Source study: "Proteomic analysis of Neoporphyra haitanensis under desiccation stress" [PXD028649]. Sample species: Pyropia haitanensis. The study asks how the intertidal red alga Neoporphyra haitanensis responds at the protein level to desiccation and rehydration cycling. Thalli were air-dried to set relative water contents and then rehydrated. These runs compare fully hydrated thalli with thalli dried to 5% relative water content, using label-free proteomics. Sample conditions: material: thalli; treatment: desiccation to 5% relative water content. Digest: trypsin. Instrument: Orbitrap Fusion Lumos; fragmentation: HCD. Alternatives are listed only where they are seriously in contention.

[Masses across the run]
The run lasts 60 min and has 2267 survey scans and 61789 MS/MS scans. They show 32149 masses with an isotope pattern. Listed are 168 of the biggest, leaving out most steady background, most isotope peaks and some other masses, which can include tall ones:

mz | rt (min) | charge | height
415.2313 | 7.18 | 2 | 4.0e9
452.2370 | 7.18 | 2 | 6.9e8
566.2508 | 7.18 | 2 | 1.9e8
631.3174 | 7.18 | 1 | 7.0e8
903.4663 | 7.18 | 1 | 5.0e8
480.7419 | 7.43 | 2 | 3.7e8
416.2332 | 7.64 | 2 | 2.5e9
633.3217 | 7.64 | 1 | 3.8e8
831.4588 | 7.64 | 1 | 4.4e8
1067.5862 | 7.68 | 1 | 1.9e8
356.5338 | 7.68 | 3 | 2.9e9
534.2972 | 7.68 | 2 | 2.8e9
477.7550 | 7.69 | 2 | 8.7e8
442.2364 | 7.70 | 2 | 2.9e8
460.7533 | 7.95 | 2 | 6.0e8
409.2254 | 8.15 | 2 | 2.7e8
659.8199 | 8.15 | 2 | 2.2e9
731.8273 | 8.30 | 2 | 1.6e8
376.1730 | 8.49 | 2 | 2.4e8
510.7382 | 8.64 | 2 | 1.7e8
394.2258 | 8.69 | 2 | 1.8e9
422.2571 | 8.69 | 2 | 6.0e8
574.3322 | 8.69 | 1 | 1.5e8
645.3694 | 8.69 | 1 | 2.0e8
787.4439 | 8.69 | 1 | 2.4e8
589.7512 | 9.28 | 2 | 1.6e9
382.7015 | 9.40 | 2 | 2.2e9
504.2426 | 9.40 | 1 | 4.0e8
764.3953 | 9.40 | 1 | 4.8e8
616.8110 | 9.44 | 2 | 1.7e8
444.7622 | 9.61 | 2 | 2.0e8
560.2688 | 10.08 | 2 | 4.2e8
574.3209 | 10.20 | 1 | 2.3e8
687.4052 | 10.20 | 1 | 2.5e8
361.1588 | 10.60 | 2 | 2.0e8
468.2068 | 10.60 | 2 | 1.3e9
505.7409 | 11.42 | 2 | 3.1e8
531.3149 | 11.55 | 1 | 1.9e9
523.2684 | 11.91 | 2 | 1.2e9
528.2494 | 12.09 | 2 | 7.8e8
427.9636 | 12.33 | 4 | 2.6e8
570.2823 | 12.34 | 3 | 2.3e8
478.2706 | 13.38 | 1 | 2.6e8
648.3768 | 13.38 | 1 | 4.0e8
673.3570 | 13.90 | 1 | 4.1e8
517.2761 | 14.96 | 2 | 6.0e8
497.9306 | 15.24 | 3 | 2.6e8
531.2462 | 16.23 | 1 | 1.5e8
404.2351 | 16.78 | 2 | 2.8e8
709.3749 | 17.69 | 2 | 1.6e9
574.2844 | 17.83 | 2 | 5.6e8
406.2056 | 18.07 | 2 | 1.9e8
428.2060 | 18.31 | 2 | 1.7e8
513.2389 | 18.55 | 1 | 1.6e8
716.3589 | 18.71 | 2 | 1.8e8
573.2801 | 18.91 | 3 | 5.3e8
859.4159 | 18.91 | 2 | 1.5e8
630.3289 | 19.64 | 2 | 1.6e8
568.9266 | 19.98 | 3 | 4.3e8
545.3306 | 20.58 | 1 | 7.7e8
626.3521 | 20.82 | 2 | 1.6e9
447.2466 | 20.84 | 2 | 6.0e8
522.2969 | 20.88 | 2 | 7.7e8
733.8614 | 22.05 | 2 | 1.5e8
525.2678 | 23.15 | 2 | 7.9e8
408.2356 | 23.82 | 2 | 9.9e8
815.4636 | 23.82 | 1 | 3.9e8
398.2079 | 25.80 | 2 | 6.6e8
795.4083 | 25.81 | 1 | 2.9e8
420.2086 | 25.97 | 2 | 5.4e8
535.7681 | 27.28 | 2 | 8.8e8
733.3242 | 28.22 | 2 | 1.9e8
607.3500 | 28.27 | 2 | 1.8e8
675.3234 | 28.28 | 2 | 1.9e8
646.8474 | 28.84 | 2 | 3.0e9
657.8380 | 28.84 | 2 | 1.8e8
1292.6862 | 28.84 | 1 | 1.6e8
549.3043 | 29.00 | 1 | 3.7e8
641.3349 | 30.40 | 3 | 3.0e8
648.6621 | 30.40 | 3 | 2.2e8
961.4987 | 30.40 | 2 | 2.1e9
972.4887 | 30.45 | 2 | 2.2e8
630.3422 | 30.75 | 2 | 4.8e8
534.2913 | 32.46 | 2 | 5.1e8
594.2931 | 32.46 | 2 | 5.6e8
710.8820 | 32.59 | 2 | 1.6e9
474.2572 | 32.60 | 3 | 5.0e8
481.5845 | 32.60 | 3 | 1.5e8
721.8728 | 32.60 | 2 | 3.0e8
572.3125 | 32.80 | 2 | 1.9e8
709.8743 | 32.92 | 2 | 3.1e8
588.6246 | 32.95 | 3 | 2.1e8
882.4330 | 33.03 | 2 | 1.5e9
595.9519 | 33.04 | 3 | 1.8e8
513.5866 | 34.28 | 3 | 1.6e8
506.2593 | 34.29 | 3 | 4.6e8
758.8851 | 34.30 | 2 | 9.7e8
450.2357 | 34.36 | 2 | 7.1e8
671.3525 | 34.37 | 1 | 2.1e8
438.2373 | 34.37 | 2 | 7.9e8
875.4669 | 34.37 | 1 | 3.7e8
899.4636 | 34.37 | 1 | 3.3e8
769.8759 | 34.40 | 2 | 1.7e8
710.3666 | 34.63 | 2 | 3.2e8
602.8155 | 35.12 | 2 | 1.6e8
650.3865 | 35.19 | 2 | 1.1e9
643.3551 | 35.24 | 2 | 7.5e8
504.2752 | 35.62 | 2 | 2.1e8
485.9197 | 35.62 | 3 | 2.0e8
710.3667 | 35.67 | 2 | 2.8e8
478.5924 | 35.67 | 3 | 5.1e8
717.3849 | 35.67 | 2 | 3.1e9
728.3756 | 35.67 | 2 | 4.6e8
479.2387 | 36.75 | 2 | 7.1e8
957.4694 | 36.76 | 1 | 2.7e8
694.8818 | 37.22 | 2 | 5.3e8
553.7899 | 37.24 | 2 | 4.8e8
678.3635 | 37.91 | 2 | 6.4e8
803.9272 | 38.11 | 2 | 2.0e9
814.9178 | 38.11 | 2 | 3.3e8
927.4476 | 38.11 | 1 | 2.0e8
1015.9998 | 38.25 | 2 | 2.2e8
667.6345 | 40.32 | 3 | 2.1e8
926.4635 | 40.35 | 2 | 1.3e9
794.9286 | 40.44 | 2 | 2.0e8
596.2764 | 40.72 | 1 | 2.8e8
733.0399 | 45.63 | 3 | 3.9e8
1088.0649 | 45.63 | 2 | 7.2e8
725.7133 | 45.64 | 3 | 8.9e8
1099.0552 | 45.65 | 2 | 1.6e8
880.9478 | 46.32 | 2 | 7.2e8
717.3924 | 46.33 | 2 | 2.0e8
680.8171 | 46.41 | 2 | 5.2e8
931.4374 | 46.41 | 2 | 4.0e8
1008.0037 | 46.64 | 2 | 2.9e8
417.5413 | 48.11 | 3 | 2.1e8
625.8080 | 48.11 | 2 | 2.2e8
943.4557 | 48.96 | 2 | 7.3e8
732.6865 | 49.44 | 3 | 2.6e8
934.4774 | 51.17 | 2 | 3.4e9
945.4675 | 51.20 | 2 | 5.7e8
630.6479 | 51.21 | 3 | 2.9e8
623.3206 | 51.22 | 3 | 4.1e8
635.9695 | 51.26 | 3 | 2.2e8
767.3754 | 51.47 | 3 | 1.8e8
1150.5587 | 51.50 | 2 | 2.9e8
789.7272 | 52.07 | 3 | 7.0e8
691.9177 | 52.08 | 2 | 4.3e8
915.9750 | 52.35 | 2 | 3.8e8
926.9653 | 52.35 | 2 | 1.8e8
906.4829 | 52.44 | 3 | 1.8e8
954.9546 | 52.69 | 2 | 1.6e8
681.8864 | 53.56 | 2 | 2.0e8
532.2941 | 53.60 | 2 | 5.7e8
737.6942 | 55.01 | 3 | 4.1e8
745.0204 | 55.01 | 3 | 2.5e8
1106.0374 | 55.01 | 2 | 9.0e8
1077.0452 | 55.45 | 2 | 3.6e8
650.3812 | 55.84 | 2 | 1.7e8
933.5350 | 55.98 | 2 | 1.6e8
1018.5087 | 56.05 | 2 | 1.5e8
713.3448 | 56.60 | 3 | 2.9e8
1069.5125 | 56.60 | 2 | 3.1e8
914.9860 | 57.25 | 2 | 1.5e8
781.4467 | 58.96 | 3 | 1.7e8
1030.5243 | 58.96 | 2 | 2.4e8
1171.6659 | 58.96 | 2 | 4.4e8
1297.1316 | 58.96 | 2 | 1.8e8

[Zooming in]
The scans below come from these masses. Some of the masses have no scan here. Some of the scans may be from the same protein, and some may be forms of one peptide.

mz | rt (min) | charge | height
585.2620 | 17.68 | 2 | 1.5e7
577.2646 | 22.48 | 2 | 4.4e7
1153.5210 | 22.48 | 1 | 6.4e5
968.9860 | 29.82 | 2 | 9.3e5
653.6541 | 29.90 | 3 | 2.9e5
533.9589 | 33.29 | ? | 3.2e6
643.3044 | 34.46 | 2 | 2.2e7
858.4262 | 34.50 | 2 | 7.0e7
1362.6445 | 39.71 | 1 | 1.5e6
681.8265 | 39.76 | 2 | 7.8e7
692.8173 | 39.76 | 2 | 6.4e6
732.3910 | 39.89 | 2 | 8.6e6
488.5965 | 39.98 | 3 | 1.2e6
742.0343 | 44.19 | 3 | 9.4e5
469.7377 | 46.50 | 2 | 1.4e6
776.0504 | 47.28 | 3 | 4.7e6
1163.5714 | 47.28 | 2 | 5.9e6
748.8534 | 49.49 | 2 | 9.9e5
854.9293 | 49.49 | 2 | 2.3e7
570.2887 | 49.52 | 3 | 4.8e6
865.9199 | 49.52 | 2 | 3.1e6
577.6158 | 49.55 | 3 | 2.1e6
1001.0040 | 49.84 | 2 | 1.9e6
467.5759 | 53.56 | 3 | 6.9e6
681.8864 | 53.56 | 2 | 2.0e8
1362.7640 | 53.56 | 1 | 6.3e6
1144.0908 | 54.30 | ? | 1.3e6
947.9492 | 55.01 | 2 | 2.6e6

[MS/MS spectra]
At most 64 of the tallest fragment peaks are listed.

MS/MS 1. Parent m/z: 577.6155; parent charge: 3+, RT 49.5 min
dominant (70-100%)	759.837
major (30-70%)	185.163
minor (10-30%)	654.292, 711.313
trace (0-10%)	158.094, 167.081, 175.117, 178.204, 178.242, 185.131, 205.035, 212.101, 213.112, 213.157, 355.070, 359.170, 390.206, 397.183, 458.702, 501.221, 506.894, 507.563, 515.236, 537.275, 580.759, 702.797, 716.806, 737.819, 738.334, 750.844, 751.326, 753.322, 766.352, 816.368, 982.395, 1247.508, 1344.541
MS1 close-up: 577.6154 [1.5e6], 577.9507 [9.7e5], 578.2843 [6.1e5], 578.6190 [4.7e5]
Best hit: VIPNFMIQGGDFTNR with a sodium ion in place of a proton (+21.982 Da) (unlocalised) (90%)
Peak assignments: 158.09 y1-NH3; 175.12 y1; 185.16 a2; 212.10 PN internal; 213.16 b2; 359.17 PNF internal; 390.21 y3; 458.70 y8^2; 506.89 y13^3; 515.24 y9^2; 537.28 y4; 580.76 y10^2; 654.29 y11^2; 702.80 y12-NH3^2; 711.31 y12^2; 750.84 y13-H2O^2; 751.33 y13-NH3^2; 759.84 y13^2; 816.37 y14^2

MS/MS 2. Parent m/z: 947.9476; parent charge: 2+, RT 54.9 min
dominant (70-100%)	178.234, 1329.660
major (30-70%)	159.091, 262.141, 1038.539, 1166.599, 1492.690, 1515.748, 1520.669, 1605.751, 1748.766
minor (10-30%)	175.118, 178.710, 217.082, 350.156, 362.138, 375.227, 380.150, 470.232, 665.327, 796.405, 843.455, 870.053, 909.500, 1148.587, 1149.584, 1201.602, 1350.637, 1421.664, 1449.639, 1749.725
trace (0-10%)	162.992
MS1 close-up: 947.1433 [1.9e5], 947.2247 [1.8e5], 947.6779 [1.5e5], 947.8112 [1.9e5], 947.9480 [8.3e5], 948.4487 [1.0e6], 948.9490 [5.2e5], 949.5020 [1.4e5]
Best hit: unassigned

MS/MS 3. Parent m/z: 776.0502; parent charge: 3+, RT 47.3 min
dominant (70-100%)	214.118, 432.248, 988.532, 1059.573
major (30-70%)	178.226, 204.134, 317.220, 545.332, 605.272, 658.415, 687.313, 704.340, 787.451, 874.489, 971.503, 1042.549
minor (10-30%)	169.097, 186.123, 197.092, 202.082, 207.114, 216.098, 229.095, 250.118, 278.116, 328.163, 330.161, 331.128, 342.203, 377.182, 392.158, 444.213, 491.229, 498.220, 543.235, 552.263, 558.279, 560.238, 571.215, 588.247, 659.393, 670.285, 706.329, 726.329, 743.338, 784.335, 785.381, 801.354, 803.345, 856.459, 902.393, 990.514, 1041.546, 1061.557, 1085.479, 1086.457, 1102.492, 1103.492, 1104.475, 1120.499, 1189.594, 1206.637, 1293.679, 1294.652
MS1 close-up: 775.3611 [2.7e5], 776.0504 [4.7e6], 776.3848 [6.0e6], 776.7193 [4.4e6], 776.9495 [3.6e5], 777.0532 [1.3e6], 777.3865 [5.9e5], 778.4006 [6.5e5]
Best hit: VNYNNVNTNSFANSELIDLGK (99%)
Peak assignments: 186.12 a2; 197.09 b2-NH3; 202.08 NS internal; 204.13 y2; 214.12 b2; 216.10 NT internal; 229.10 NN internal; 250.12 NY-CO internal; 278.12 NY internal; 317.22 y3; 328.16 NNV internal; 331.13 NSE internal; 342.20 LID internal; 377.18 b3; 392.16 NYN internal; 432.25 y4; 444.21 NSEL internal; 491.23 b4; 545.33 y5; 588.25 b5-NH3; 605.27 b5; 658.42 y6; 687.31 b6-NH3; 704.34 b6; 787.45 y7; 801.35 b7-NH3; 874.49 y8; 902.39 b8-NH3; 971.50 y9-NH3; 988.53 y9; 1041.55 y10-H2O; 1042.55 y10-NH3; 1059.57 y10; 1102.49 b10-H2O; 1103.49 b10-NH3; 1120.50 b10; 1189.59 y11-NH3; 1206.64 y11; 1293.68 y12

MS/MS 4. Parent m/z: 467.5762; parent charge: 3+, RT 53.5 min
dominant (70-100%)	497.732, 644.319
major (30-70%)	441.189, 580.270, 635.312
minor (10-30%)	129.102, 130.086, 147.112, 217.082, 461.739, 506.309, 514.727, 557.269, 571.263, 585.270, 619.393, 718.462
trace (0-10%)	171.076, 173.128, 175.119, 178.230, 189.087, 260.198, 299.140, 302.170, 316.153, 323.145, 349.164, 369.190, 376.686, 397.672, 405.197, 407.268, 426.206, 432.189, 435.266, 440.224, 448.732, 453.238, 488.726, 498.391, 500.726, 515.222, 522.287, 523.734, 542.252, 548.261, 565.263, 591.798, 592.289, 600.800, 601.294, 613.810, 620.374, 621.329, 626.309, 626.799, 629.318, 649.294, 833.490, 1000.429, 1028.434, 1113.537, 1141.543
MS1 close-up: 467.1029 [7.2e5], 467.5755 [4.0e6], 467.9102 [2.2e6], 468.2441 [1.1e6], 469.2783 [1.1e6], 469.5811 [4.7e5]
Best hit: ISNLSQVVDFIK plus a calcium ion in place of two protons (+37.947 Da), site not determined (35%)
Peak assignments: 129.10 y1-H2O; 130.09 y1-NH3; 147.11 y1; 173.13 a2; 260.20 y2; 407.27 y3; 591.80 y10-H2O^2; 592.29 y10-NH3^2; 600.80 y10^2; 626.31 b6-NH3; 635.31 y11-H2O^2; 644.32 y11^2

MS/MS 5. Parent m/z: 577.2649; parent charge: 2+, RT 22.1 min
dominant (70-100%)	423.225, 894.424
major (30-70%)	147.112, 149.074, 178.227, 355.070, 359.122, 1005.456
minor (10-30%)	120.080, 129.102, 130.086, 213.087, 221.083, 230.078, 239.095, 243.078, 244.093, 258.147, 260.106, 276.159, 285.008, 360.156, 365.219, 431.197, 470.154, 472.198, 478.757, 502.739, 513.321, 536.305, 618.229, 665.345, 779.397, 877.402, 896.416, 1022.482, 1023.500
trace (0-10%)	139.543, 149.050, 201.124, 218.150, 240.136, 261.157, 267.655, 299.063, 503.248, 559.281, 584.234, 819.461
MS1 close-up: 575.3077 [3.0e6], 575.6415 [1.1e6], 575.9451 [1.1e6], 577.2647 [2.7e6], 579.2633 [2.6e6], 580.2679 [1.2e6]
Best hit: MQDNEIFEK (99%)
Peak assignments: 120.08 imm(F); 129.10 y1-H2O; 130.09 y1-NH3; 147.11 y1; 230.08 DN internal; 243.08 b2-NH3; 244.09 QD internal; 258.15 y2-H2O; 260.11 b2; 276.16 y2; 359.12 DNE internal; 423.23 y3; 502.74 y8-H2O^2; 536.31 y4; 618.23 b5; 665.35 y5; 779.40 y6; 877.40 y7-NH3; 894.42 y7; 1005.46 y8-NH3; 1022.48 y8

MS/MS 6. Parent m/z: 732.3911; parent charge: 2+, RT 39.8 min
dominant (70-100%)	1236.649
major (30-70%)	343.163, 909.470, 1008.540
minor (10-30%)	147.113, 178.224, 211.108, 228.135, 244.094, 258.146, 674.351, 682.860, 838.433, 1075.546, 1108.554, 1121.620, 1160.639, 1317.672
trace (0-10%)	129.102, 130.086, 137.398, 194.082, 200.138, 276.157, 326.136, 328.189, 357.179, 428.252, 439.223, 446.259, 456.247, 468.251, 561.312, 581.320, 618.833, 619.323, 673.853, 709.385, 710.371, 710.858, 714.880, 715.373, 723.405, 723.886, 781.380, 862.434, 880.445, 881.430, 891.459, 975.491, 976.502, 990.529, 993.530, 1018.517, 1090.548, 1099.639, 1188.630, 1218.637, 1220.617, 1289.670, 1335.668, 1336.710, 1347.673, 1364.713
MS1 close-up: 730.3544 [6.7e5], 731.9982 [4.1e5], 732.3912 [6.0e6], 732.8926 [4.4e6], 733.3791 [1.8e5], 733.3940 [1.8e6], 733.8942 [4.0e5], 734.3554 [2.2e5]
Best hit: unidentified

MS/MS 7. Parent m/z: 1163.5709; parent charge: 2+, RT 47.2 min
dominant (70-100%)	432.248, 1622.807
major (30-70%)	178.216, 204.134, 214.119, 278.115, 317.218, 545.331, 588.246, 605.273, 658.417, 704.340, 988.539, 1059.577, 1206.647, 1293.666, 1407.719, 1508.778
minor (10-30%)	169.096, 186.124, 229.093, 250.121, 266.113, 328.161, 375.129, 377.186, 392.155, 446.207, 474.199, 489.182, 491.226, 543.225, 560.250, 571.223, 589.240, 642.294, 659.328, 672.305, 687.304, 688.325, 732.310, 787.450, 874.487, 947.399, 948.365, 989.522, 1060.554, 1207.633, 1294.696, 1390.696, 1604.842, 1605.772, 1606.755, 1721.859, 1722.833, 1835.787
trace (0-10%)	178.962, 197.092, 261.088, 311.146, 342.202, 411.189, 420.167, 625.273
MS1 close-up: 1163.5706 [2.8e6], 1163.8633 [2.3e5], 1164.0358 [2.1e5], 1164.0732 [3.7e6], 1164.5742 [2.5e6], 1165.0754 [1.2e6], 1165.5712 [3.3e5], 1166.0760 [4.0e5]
The same neutral mass as scan 3, at another charge and at about the same time. The peaks in common include that scan's y5, y6, y7, y8, y9, y10, y11 and y12.
Best hit: VNYNNVNTNSFANSELIDLGK (99%)
Peak assignments: 186.12 a2; 197.09 b2-NH3; 204.13 y2; 214.12 b2; 229.09 NN internal; 250.12 NY-CO internal; 278.12 NY internal; 317.22 y3; 328.16 NNV internal; 342.20 LID internal; 377.19 b3; 432.25 y4; 474.20 b4-NH3; 491.23 b4; 545.33 y5; 588.25 b5-NH3; 605.27 b5; 658.42 y6; 687.30 b6-NH3; 704.34 b6; 787.45 y7; 874.49 y8; 988.54 y9; 1059.58 y10; 1206.65 y11; 1293.67 y12; 1390.70 y13-NH3; 1407.72 y13; 1508.78 y14; 1605.77 y15-NH3; 1622.81 y15; 1721.86 y16

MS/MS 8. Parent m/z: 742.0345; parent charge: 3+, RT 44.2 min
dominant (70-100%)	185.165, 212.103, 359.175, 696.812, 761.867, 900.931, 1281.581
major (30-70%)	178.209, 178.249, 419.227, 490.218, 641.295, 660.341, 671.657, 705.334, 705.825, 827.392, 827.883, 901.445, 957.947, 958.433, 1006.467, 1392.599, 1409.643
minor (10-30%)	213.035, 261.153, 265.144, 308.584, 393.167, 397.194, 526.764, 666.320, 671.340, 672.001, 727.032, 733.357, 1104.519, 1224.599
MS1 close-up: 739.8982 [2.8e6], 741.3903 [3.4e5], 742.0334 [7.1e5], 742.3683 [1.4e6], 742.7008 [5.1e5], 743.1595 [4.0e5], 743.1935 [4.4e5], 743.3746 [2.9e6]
Relative to scan 1, this peptide measures about 493.26 Da heavier. Shifted by that mass, divided by the ion's charge: scan 1's y8^2 to 705.33 (y14^2 here), y9^2 to 761.87 (y15^2 here), y10^2 to 827.39 (y16^2 here), y11^2 to 900.93 (y17^2 here), y12^2 to 957.95 (y18^2 here).
Best hit: VIPNFMIQGGDFTNRN[+0.9840]GTGGK (90%); VIPNFMIQGGDFTN[+0.9840]RNGTGGK (5%)
Peak assignments (first sequence): 185.17 a2; 212.10 PN internal; 261.15 y3; 359.18 PNF internal; 419.23 y5; 526.76 y10^2; 641.30 y13^2; 696.81 y14-NH3^2; 705.33 y14^2; 761.87 y15^2; 827.39 y16^2; 900.93 y17^2; 957.95 y18^2; 1006.47 y19^2; 1281.58 y13; 1392.60 y14-NH3; 1409.64 y14

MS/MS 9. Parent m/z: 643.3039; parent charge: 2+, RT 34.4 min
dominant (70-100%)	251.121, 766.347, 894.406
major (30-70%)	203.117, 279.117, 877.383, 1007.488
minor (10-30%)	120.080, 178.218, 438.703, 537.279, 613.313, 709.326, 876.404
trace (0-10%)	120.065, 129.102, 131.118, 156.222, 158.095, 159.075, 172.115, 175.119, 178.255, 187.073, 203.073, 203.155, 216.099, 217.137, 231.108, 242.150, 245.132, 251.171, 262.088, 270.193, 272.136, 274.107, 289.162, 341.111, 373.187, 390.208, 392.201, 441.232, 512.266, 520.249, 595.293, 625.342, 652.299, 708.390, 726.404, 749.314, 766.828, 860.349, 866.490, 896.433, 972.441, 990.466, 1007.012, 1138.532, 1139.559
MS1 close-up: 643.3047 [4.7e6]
Against scan 1, the neutral mass is about 445.23 Da lighter. Shared peaks include scan 1's y1, y3 and y4.
Best hit: FMIQGGDFTNR (99%)
Peak assignments: 120.08 imm(F); 158.10 y1-NH3; 175.12 y1; 216.10 TN internal; 217.14 MI-CO internal; 242.15 IQ internal; 245.13 MI internal; 251.12 a2; 272.14 y2-NH3; 279.12 b2; 289.16 y2; 373.19 y3-NH3; 390.21 y3; 392.20 b3; 438.70 y8-H2O^2; 537.28 y4; 652.30 y5; 709.33 y6; 766.35 y7; 876.40 y8-H2O; 877.38 y8-NH3; 894.41 y8; 990.47 y9-NH3; 1007.49 y9; 1138.53 y10

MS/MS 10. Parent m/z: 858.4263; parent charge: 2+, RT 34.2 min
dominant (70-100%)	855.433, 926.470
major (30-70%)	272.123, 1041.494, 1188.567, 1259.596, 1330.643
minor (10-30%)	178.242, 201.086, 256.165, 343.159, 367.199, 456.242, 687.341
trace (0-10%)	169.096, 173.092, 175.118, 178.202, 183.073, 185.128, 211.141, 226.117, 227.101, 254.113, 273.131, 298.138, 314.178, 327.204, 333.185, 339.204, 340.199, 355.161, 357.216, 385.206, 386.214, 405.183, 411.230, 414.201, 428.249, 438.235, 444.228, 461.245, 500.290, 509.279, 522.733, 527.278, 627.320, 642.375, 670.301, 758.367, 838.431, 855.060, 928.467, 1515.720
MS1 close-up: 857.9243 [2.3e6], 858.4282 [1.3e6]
Best hit: not identified

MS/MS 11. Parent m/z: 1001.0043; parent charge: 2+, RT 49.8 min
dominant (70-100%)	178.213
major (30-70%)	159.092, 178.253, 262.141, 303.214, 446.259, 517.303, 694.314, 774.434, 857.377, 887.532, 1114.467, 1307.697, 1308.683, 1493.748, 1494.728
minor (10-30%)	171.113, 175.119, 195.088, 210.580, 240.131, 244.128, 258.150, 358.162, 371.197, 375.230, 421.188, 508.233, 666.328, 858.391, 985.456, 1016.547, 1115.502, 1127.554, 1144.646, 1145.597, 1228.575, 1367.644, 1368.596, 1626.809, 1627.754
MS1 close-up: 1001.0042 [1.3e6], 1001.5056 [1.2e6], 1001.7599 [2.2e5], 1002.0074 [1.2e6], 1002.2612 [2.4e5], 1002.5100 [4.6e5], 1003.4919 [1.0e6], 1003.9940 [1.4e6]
Best hit: KESYWYQELGTVAAIDK (70%); KESYWYQEIGTVAAIDK (30%)
Peak assignments (first sequence): 159.09 imm(W); 171.11 LG internal; 240.13 b2-H2O; 244.13 y2-H2O; 262.14 y2; 375.23 y3; 446.26 y4; 508.23 b4; 517.30 y5; 666.33 a5; 694.31 b5; 774.43 y8; 857.38 b6; 887.53 y9; 985.46 b7; 1016.55 y10; 1114.47 b8; 1307.70 y12; 1367.64 b11-H2O; 1368.60 b11-NH3; 1493.75 y13; 1626.81 b14

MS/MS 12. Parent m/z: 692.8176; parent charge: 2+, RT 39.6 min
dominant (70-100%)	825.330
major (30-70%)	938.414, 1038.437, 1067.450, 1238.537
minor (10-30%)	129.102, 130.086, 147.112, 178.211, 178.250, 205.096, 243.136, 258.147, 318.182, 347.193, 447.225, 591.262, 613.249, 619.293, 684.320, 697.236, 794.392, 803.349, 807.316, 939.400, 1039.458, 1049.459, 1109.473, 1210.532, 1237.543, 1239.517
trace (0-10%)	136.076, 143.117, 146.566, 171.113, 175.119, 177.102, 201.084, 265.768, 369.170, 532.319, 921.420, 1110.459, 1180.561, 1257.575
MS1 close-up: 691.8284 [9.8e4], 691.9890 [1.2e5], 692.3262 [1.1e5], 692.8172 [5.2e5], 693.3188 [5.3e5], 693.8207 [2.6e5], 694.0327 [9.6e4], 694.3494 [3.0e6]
Best hit: FGIEIPDEDAEK, carrying a sodium ion in place of a proton (+21.982 Da) at an undetermined site (90%)
Peak assignments: 129.10 y1-H2O; 130.09 y1-NH3; 143.12 GI-CO internal; 147.11 y1; 171.11 GI internal; 177.10 a2; 205.10 b2; 243.14 IE internal; 258.15 y2-H2O; 318.18 b3; 347.19 y3; 447.23 b4; 613.25 y5; 619.29 y11^2; 807.32 y7-H2O; 825.33 y7; 938.41 y8; 1038.44 b9; 1049.46 y9-H2O; 1067.45 y9; 1109.47 b10; 1210.53 a11; 1237.54 y11; 1238.54 b11

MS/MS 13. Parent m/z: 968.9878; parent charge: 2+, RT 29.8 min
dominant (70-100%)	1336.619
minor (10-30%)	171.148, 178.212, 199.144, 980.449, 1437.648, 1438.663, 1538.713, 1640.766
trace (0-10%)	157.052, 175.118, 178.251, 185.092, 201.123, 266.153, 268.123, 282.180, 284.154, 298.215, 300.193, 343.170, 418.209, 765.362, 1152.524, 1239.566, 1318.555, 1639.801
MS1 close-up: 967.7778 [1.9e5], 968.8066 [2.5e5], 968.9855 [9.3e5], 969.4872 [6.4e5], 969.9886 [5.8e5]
Best hit: VVVTTTPSTASQAFEGADR (99%)
Peak assignments: 171.15 a2; 175.12 y1; 185.09 PS internal; 199.14 b2; 201.12 VT internal; 282.18 VVT-H2O internal; 298.22 b3; 300.19 VVT internal; 343.17 y3-H2O; 418.21 y4; 765.36 y7; 980.45 y9; 1152.52 y11; 1239.57 y12; 1336.62 y13; 1437.65 y14; 1438.66 y14+i; 1538.71 y15

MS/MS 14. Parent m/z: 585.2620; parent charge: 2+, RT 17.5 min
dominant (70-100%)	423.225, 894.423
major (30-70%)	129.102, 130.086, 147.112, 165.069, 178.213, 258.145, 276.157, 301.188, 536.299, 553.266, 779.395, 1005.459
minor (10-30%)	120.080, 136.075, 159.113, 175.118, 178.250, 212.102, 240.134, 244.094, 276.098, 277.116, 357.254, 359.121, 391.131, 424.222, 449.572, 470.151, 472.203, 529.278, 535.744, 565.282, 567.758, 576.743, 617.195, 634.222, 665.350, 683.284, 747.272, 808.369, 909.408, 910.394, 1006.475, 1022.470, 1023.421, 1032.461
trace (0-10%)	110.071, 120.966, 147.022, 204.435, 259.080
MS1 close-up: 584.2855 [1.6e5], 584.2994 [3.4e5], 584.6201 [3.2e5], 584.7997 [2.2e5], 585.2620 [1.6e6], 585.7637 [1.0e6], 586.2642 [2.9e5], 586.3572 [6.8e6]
Compared with scan 5, the neutral mass is about 15.99 Da heavier. Shared peaks include scan 5's y1, y2, y3, y4, y5, y6, y7 and y8. Shifted by that mass: that scan's b2 to 276.10, b5 to 634.22.
Best hit: M[+15.9949]QDNEIFEK (99%)
Peak assignments: 120.08 imm(F); 129.10 y1-H2O; 130.09 y1-NH3; 147.11 y1; 212.10 b2-CH4SO; 244.09 QD internal; 258.15 y2-H2O; 276.10 b2; 276.16 y2; 359.12 DNE internal; 391.13 b3; 423.23 y3; 472.20 DNEI internal; 536.30 y4; 553.27 precursor-CH4SO^2; 576.74 precursor-NH3^2; 617.20 b5-NH3; 634.22 b5; 665.35 y5; 779.40 y6; 894.42 y7; 1005.46 y8-NH3; 1022.47 y8; 1023.42 b8

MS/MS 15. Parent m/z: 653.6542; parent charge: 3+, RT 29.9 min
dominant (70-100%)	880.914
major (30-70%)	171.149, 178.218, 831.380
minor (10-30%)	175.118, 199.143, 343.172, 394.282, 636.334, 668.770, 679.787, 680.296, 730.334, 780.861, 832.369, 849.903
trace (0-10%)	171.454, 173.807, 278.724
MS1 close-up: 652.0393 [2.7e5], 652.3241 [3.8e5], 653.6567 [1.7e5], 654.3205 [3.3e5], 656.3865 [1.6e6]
Best hit: VVVTTTPSTASQAFEGADR with a sodium ion in place of a proton (+21.982 Da); the site is not settled (35%)
Peak assignments: 171.15 a2; 175.12 y1; 199.14 b2; 343.17 y3-H2O; 730.33 y14^2; 780.86 y15^2; 831.38 y16^2; 880.91 y17^2

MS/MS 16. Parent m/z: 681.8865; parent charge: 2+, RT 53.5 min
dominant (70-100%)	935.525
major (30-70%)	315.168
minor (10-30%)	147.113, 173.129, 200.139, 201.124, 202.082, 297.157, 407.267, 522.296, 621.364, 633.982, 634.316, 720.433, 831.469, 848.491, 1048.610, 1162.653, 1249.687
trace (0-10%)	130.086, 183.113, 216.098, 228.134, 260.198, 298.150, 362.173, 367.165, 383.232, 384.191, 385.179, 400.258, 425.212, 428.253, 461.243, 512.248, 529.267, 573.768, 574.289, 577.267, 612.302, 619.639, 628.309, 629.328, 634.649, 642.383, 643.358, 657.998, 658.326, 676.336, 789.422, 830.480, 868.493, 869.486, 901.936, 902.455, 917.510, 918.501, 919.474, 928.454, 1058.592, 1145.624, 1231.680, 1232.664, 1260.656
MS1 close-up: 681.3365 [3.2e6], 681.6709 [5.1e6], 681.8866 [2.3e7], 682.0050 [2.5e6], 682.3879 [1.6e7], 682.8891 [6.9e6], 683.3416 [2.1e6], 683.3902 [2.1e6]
Best hit: ISNLSQVVDFIK (99%)
Peak assignments: 130.09 y1-NH3; 147.11 y1; 173.13 a2; 183.11 b2-H2O; 200.14 NL-CO internal; 201.12 b2; 202.08 SN internal; 216.10 SQ internal; 228.13 NL internal; 260.20 y2; 297.16 b3-H2O; 315.17 b3; 362.17 VDF internal; 400.26 a4; 407.27 y3; 428.25 b4; 461.24 VVDF internal; 522.30 y4; 621.36 y5; 720.43 y6; 830.48 y7-H2O; 831.47 y7-NH3; 848.49 y7; 917.51 y8-H2O; 918.50 y8-NH3; 935.53 y8; 1048.61 y9; 1145.62 y10-NH3; 1162.65 y10; 1231.68 y11-H2O; 1232.66 y11-NH3; 1249.69 y11

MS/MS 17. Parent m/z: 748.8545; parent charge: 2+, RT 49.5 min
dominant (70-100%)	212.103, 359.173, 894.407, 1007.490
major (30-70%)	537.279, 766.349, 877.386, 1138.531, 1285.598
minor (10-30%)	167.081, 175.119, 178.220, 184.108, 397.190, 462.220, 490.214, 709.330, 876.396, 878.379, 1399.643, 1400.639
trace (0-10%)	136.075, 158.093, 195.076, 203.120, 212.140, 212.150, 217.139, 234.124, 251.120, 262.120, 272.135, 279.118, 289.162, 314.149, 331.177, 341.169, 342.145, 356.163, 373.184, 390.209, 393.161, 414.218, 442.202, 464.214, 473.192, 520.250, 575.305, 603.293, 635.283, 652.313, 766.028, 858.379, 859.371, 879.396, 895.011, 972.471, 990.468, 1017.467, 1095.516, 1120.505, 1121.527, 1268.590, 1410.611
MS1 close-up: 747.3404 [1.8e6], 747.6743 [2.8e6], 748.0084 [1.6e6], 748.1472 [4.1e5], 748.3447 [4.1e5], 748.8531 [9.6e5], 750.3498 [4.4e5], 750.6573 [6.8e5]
Relative to scan 9, this peptide measures about 211.10 Da heavier. The peaks in common include scan 9's y2, y3, y4, y6, y7, y8, y9 and y10. Shifted by that mass: that scan's b2 to 490.21 (b4 here), b3 to 603.29 (b5 here).
Best hit: PNFMIQGGDFTNR (99%)
Peak assignments: 158.09 y1-NH3; 175.12 y1; 184.11 a2; 195.08 b2-NH3; 212.10 b2; 234.12 NF-CO internal; 251.12 FM-CO internal; 262.12 NF internal; 272.14 y2-NH3; 279.12 FM internal; 289.16 y2; 331.18 a3; 342.15 b3-NH3; 359.17 b3; 373.18 y3-NH3; 390.21 y3; 393.16 NFM internal; 462.22 a4; 490.21 b4; 520.25 y4-NH3; 537.28 y4; 575.31 a5; 603.29 b5; 635.28 y5-NH3; 709.33 y6; 766.35 y7; 876.40 y8-H2O; 877.39 y8-NH3; 894.41 y8; 990.47 y9-NH3; 1007.49 y9; 1138.53 y10; 1285.60 y11; 1399.64 y12; 1400.64 y12+i

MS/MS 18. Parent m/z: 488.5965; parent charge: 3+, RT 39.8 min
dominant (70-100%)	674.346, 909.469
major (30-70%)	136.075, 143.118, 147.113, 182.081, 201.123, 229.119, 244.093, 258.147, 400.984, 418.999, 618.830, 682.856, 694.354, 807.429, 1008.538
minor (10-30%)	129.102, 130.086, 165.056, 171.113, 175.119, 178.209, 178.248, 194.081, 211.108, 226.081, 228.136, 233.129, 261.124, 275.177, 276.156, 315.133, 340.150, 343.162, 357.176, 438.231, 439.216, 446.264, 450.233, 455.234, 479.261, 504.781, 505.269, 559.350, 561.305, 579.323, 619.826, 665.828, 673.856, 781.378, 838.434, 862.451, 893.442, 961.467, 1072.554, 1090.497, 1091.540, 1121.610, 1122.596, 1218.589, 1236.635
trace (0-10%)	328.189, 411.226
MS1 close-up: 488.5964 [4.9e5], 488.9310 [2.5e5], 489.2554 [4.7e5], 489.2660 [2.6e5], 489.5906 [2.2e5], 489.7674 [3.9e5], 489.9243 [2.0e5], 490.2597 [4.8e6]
Best hit: VQDIVAEQLGIEK + a sodium ion in place of a proton (+21.982 Da) (site open) (90%)
Peak assignments: 129.10 y1-H2O; 130.09 y1-NH3; 143.12 VA-CO internal; 147.11 y1; 171.11 VA internal; 201.12 DI-CO internal; 211.11 b2-NH3; 228.14 b2; 229.12 DI internal; 244.09 QD internal; 258.15 y2-H2O; 276.16 y2; 328.19 DIV internal; 343.16 b3; 357.18 QDI internal; 438.23 b4-H2O; 439.22 b4-NH3; 446.26 y4; 455.23 y8^2; 559.35 y5; 561.31 y10^2; 618.83 y11^2; 673.86 y12-H2O^2; 674.35 y12-NH3^2; 682.86 y12^2; 838.43 y7; 909.47 y8; 1008.54 y9; 1121.61 y10; 1236.64 y11

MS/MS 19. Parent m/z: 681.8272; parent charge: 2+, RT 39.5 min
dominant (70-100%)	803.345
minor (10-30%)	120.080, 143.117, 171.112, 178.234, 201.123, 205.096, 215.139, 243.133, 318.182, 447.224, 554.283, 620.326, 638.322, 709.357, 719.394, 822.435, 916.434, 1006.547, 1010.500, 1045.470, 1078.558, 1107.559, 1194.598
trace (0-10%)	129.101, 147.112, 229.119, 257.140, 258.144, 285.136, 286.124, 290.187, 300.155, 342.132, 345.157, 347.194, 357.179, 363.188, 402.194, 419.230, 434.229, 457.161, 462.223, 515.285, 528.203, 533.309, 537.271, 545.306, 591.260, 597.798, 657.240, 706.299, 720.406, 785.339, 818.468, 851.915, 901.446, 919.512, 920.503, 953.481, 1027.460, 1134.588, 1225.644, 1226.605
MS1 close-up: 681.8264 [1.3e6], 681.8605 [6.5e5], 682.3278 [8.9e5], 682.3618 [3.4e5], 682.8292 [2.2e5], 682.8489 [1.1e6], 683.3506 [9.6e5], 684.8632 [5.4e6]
Compared with scan 12, the neutral mass is about 21.98 Da lighter. Shared peaks include that scan's b2, b3, b4, y1 and y3. Moved by the same mass: scan 12's y5 to 591.26, y7 to 803.35, y8 to 916.43, y9 to 1045.47.
Best hit: FGIEIPDEDAEK (99%)
Peak assignments: 120.08 imm(F); 129.10 y1-H2O; 147.11 y1; 205.10 b2; 258.14 y2-H2O; 290.19 a3; 300.16 GIE internal; 318.18 b3; 342.13 PDE internal; 347.19 y3; 419.23 a4; 447.22 b4; 457.16 PDED internal; 462.22 y4; 591.26 y5; 657.24 PDEDAE internal; 706.30 y6; 785.34 y7-H2O; 803.35 y7; 901.45 b8; 916.43 y8; 1027.46 y9-H2O; 1045.47 y9

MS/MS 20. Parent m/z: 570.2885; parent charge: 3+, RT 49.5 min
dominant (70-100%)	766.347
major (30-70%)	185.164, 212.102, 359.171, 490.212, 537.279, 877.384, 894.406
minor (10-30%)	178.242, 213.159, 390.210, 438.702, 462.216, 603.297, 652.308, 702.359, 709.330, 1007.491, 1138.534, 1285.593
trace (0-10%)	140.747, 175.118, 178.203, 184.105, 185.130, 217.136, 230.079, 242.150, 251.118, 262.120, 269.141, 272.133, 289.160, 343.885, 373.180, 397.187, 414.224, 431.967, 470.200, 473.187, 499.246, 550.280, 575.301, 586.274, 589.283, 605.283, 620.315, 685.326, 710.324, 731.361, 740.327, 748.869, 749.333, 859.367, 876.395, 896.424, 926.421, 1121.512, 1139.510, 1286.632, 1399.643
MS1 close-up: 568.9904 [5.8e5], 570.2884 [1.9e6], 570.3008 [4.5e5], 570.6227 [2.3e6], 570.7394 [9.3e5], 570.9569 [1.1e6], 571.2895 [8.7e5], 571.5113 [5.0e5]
Compared with scan 1, this peptide measures about 21.98 Da lighter. Recurring here: that scan's b2, y1, y3 and y4.
Best hit: VIPNFMIQGGDFTNR (99%)
Peak assignments: 175.12 y1; 185.16 a2; 212.10 PN internal; 213.16 b2; 230.08 GGD internal; 242.15 IQ internal; 262.12 NF internal; 269.14 y4^2; 272.13 y2-NH3; 289.16 y2; 359.17 PNF internal; 373.18 y3-NH3; 390.21 y3; 438.70 y8-H2O^2; 490.21 PNFM internal; 537.28 y4; 603.30 PNFMI internal; 652.31 y5; 685.33 b6-NH3; 702.36 b6; 709.33 y6; 740.33 y13-NH3^2; 749.33 y7-NH3; 766.35 y7; 876.40 y8-H2O; 877.38 y8-NH3; 894.41 y8; 1007.49 y9; 1121.51 y10-NH3; 1138.53 y10; 1285.59 y11; 1399.64 y12

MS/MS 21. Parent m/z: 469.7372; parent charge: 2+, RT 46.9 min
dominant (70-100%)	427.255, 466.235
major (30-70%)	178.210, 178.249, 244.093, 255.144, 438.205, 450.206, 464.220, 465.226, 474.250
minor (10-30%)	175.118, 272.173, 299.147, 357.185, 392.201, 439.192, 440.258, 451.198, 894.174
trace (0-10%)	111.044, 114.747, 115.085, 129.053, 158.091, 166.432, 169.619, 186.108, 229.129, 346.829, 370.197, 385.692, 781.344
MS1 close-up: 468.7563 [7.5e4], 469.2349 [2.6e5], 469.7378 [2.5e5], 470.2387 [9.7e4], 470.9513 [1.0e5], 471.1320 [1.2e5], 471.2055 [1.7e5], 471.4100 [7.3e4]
Best hit: no confident match

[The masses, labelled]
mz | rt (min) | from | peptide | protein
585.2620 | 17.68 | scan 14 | M[+15.9949]QDNEIFEK | acpP
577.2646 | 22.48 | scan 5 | MQDNEIFEK | acpP
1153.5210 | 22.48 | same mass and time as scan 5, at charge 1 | MQDNEIFEK | acpP
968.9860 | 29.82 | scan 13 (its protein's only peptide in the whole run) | VVVTTTPSTASQAFEGADR | Uncharacterized protein (A0ACC3BIF8) (rests on one peptide)
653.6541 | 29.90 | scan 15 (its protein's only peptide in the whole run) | VVVTTTPSTASQAFEGADR plus a sodium ion in place of a proton (+21.982 Da), site not determined (only a guess) | Uncharacterized protein (A0ACC3BIF8), if the peptide is right (rests on one peptide)
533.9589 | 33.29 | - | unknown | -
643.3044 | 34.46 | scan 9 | FMIQGGDFTNR | Uncharacterized protein (A0ACC3BUU5)
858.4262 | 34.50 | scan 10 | unknown | -
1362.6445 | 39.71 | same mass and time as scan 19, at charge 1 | FGIEIPDEDAEK | acpP
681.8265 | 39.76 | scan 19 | FGIEIPDEDAEK | acpP
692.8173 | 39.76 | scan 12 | FGIEIPDEDAEK plus a sodium ion in place of a proton (+21.982 Da), site not determined | acpP
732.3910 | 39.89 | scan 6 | unknown | -
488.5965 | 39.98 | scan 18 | VQDIVAEQLGIEK with a sodium ion in place of a proton (+21.982 Da); the site is not settled | acpP
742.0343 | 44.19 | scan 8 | VIPNFMIQGGDFTNRN[+0.9840]GTGGK (site uncertain) | Uncharacterized protein (A0ACC3BUU5)
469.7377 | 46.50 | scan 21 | unknown | -
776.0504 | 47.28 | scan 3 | VNYNNVNTNSFANSELIDLGK | psaE
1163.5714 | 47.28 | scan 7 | VNYNNVNTNSFANSELIDLGK | psaE
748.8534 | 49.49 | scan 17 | PNFMIQGGDFTNR | Uncharacterized protein (A0ACC3BUU5)
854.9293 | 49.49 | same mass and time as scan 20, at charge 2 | VIPNFMIQGGDFTNR | Uncharacterized protein (A0ACC3BUU5)
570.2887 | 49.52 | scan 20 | VIPNFMIQGGDFTNR | Uncharacterized protein (A0ACC3BUU5)
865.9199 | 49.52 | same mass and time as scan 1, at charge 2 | VIPNFMIQGGDFTNR, carrying a sodium ion in place of a proton (+21.982 Da) at an undetermined site | Uncharacterized protein (A0ACC3BUU5)
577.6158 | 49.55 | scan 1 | VIPNFMIQGGDFTNR, carrying a sodium ion in place of a proton (+21.982 Da) at an undetermined site | Uncharacterized protein (A0ACC3BUU5)
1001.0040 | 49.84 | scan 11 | KESYWYQELGTVAAIDK (I or L uncertain) | psaE
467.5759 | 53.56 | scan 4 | ISNLSQVVDFIK and a calcium ion in place of two protons (+37.947 Da), position not fixed by the fragments (only a guess) | acpP, if the peptide is right
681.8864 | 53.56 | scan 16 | ISNLSQVVDFIK | acpP
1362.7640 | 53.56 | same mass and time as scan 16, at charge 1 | ISNLSQVVDFIK | acpP
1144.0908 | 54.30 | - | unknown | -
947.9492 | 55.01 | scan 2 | unknown | -

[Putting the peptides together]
- Scans 1, 8, 9, 17 and 20: 4 peptides of Uncharacterized protein (I4F81_004233, A0ACC3BUU5, Pyropia yezoensis). These scans cover residues 106-126 of its 215 residues.
- Scans 3, 7 and 11: 2 peptides of Photosystem I reaction center subunit IV (psaE, M9PQQ3, Pyropia haitanensis). These scans cover residues 12-28 and 42-62 of its 62 residues.
- Scans 5, 12, 14, 16, 18 and 19: 4 peptides of Acyl carrier protein (acpP, M9PQY1, Pyropia haitanensis). These scans cover residues 1-22 and 53-76 of its 84 residues. Scan 4 may belong here too.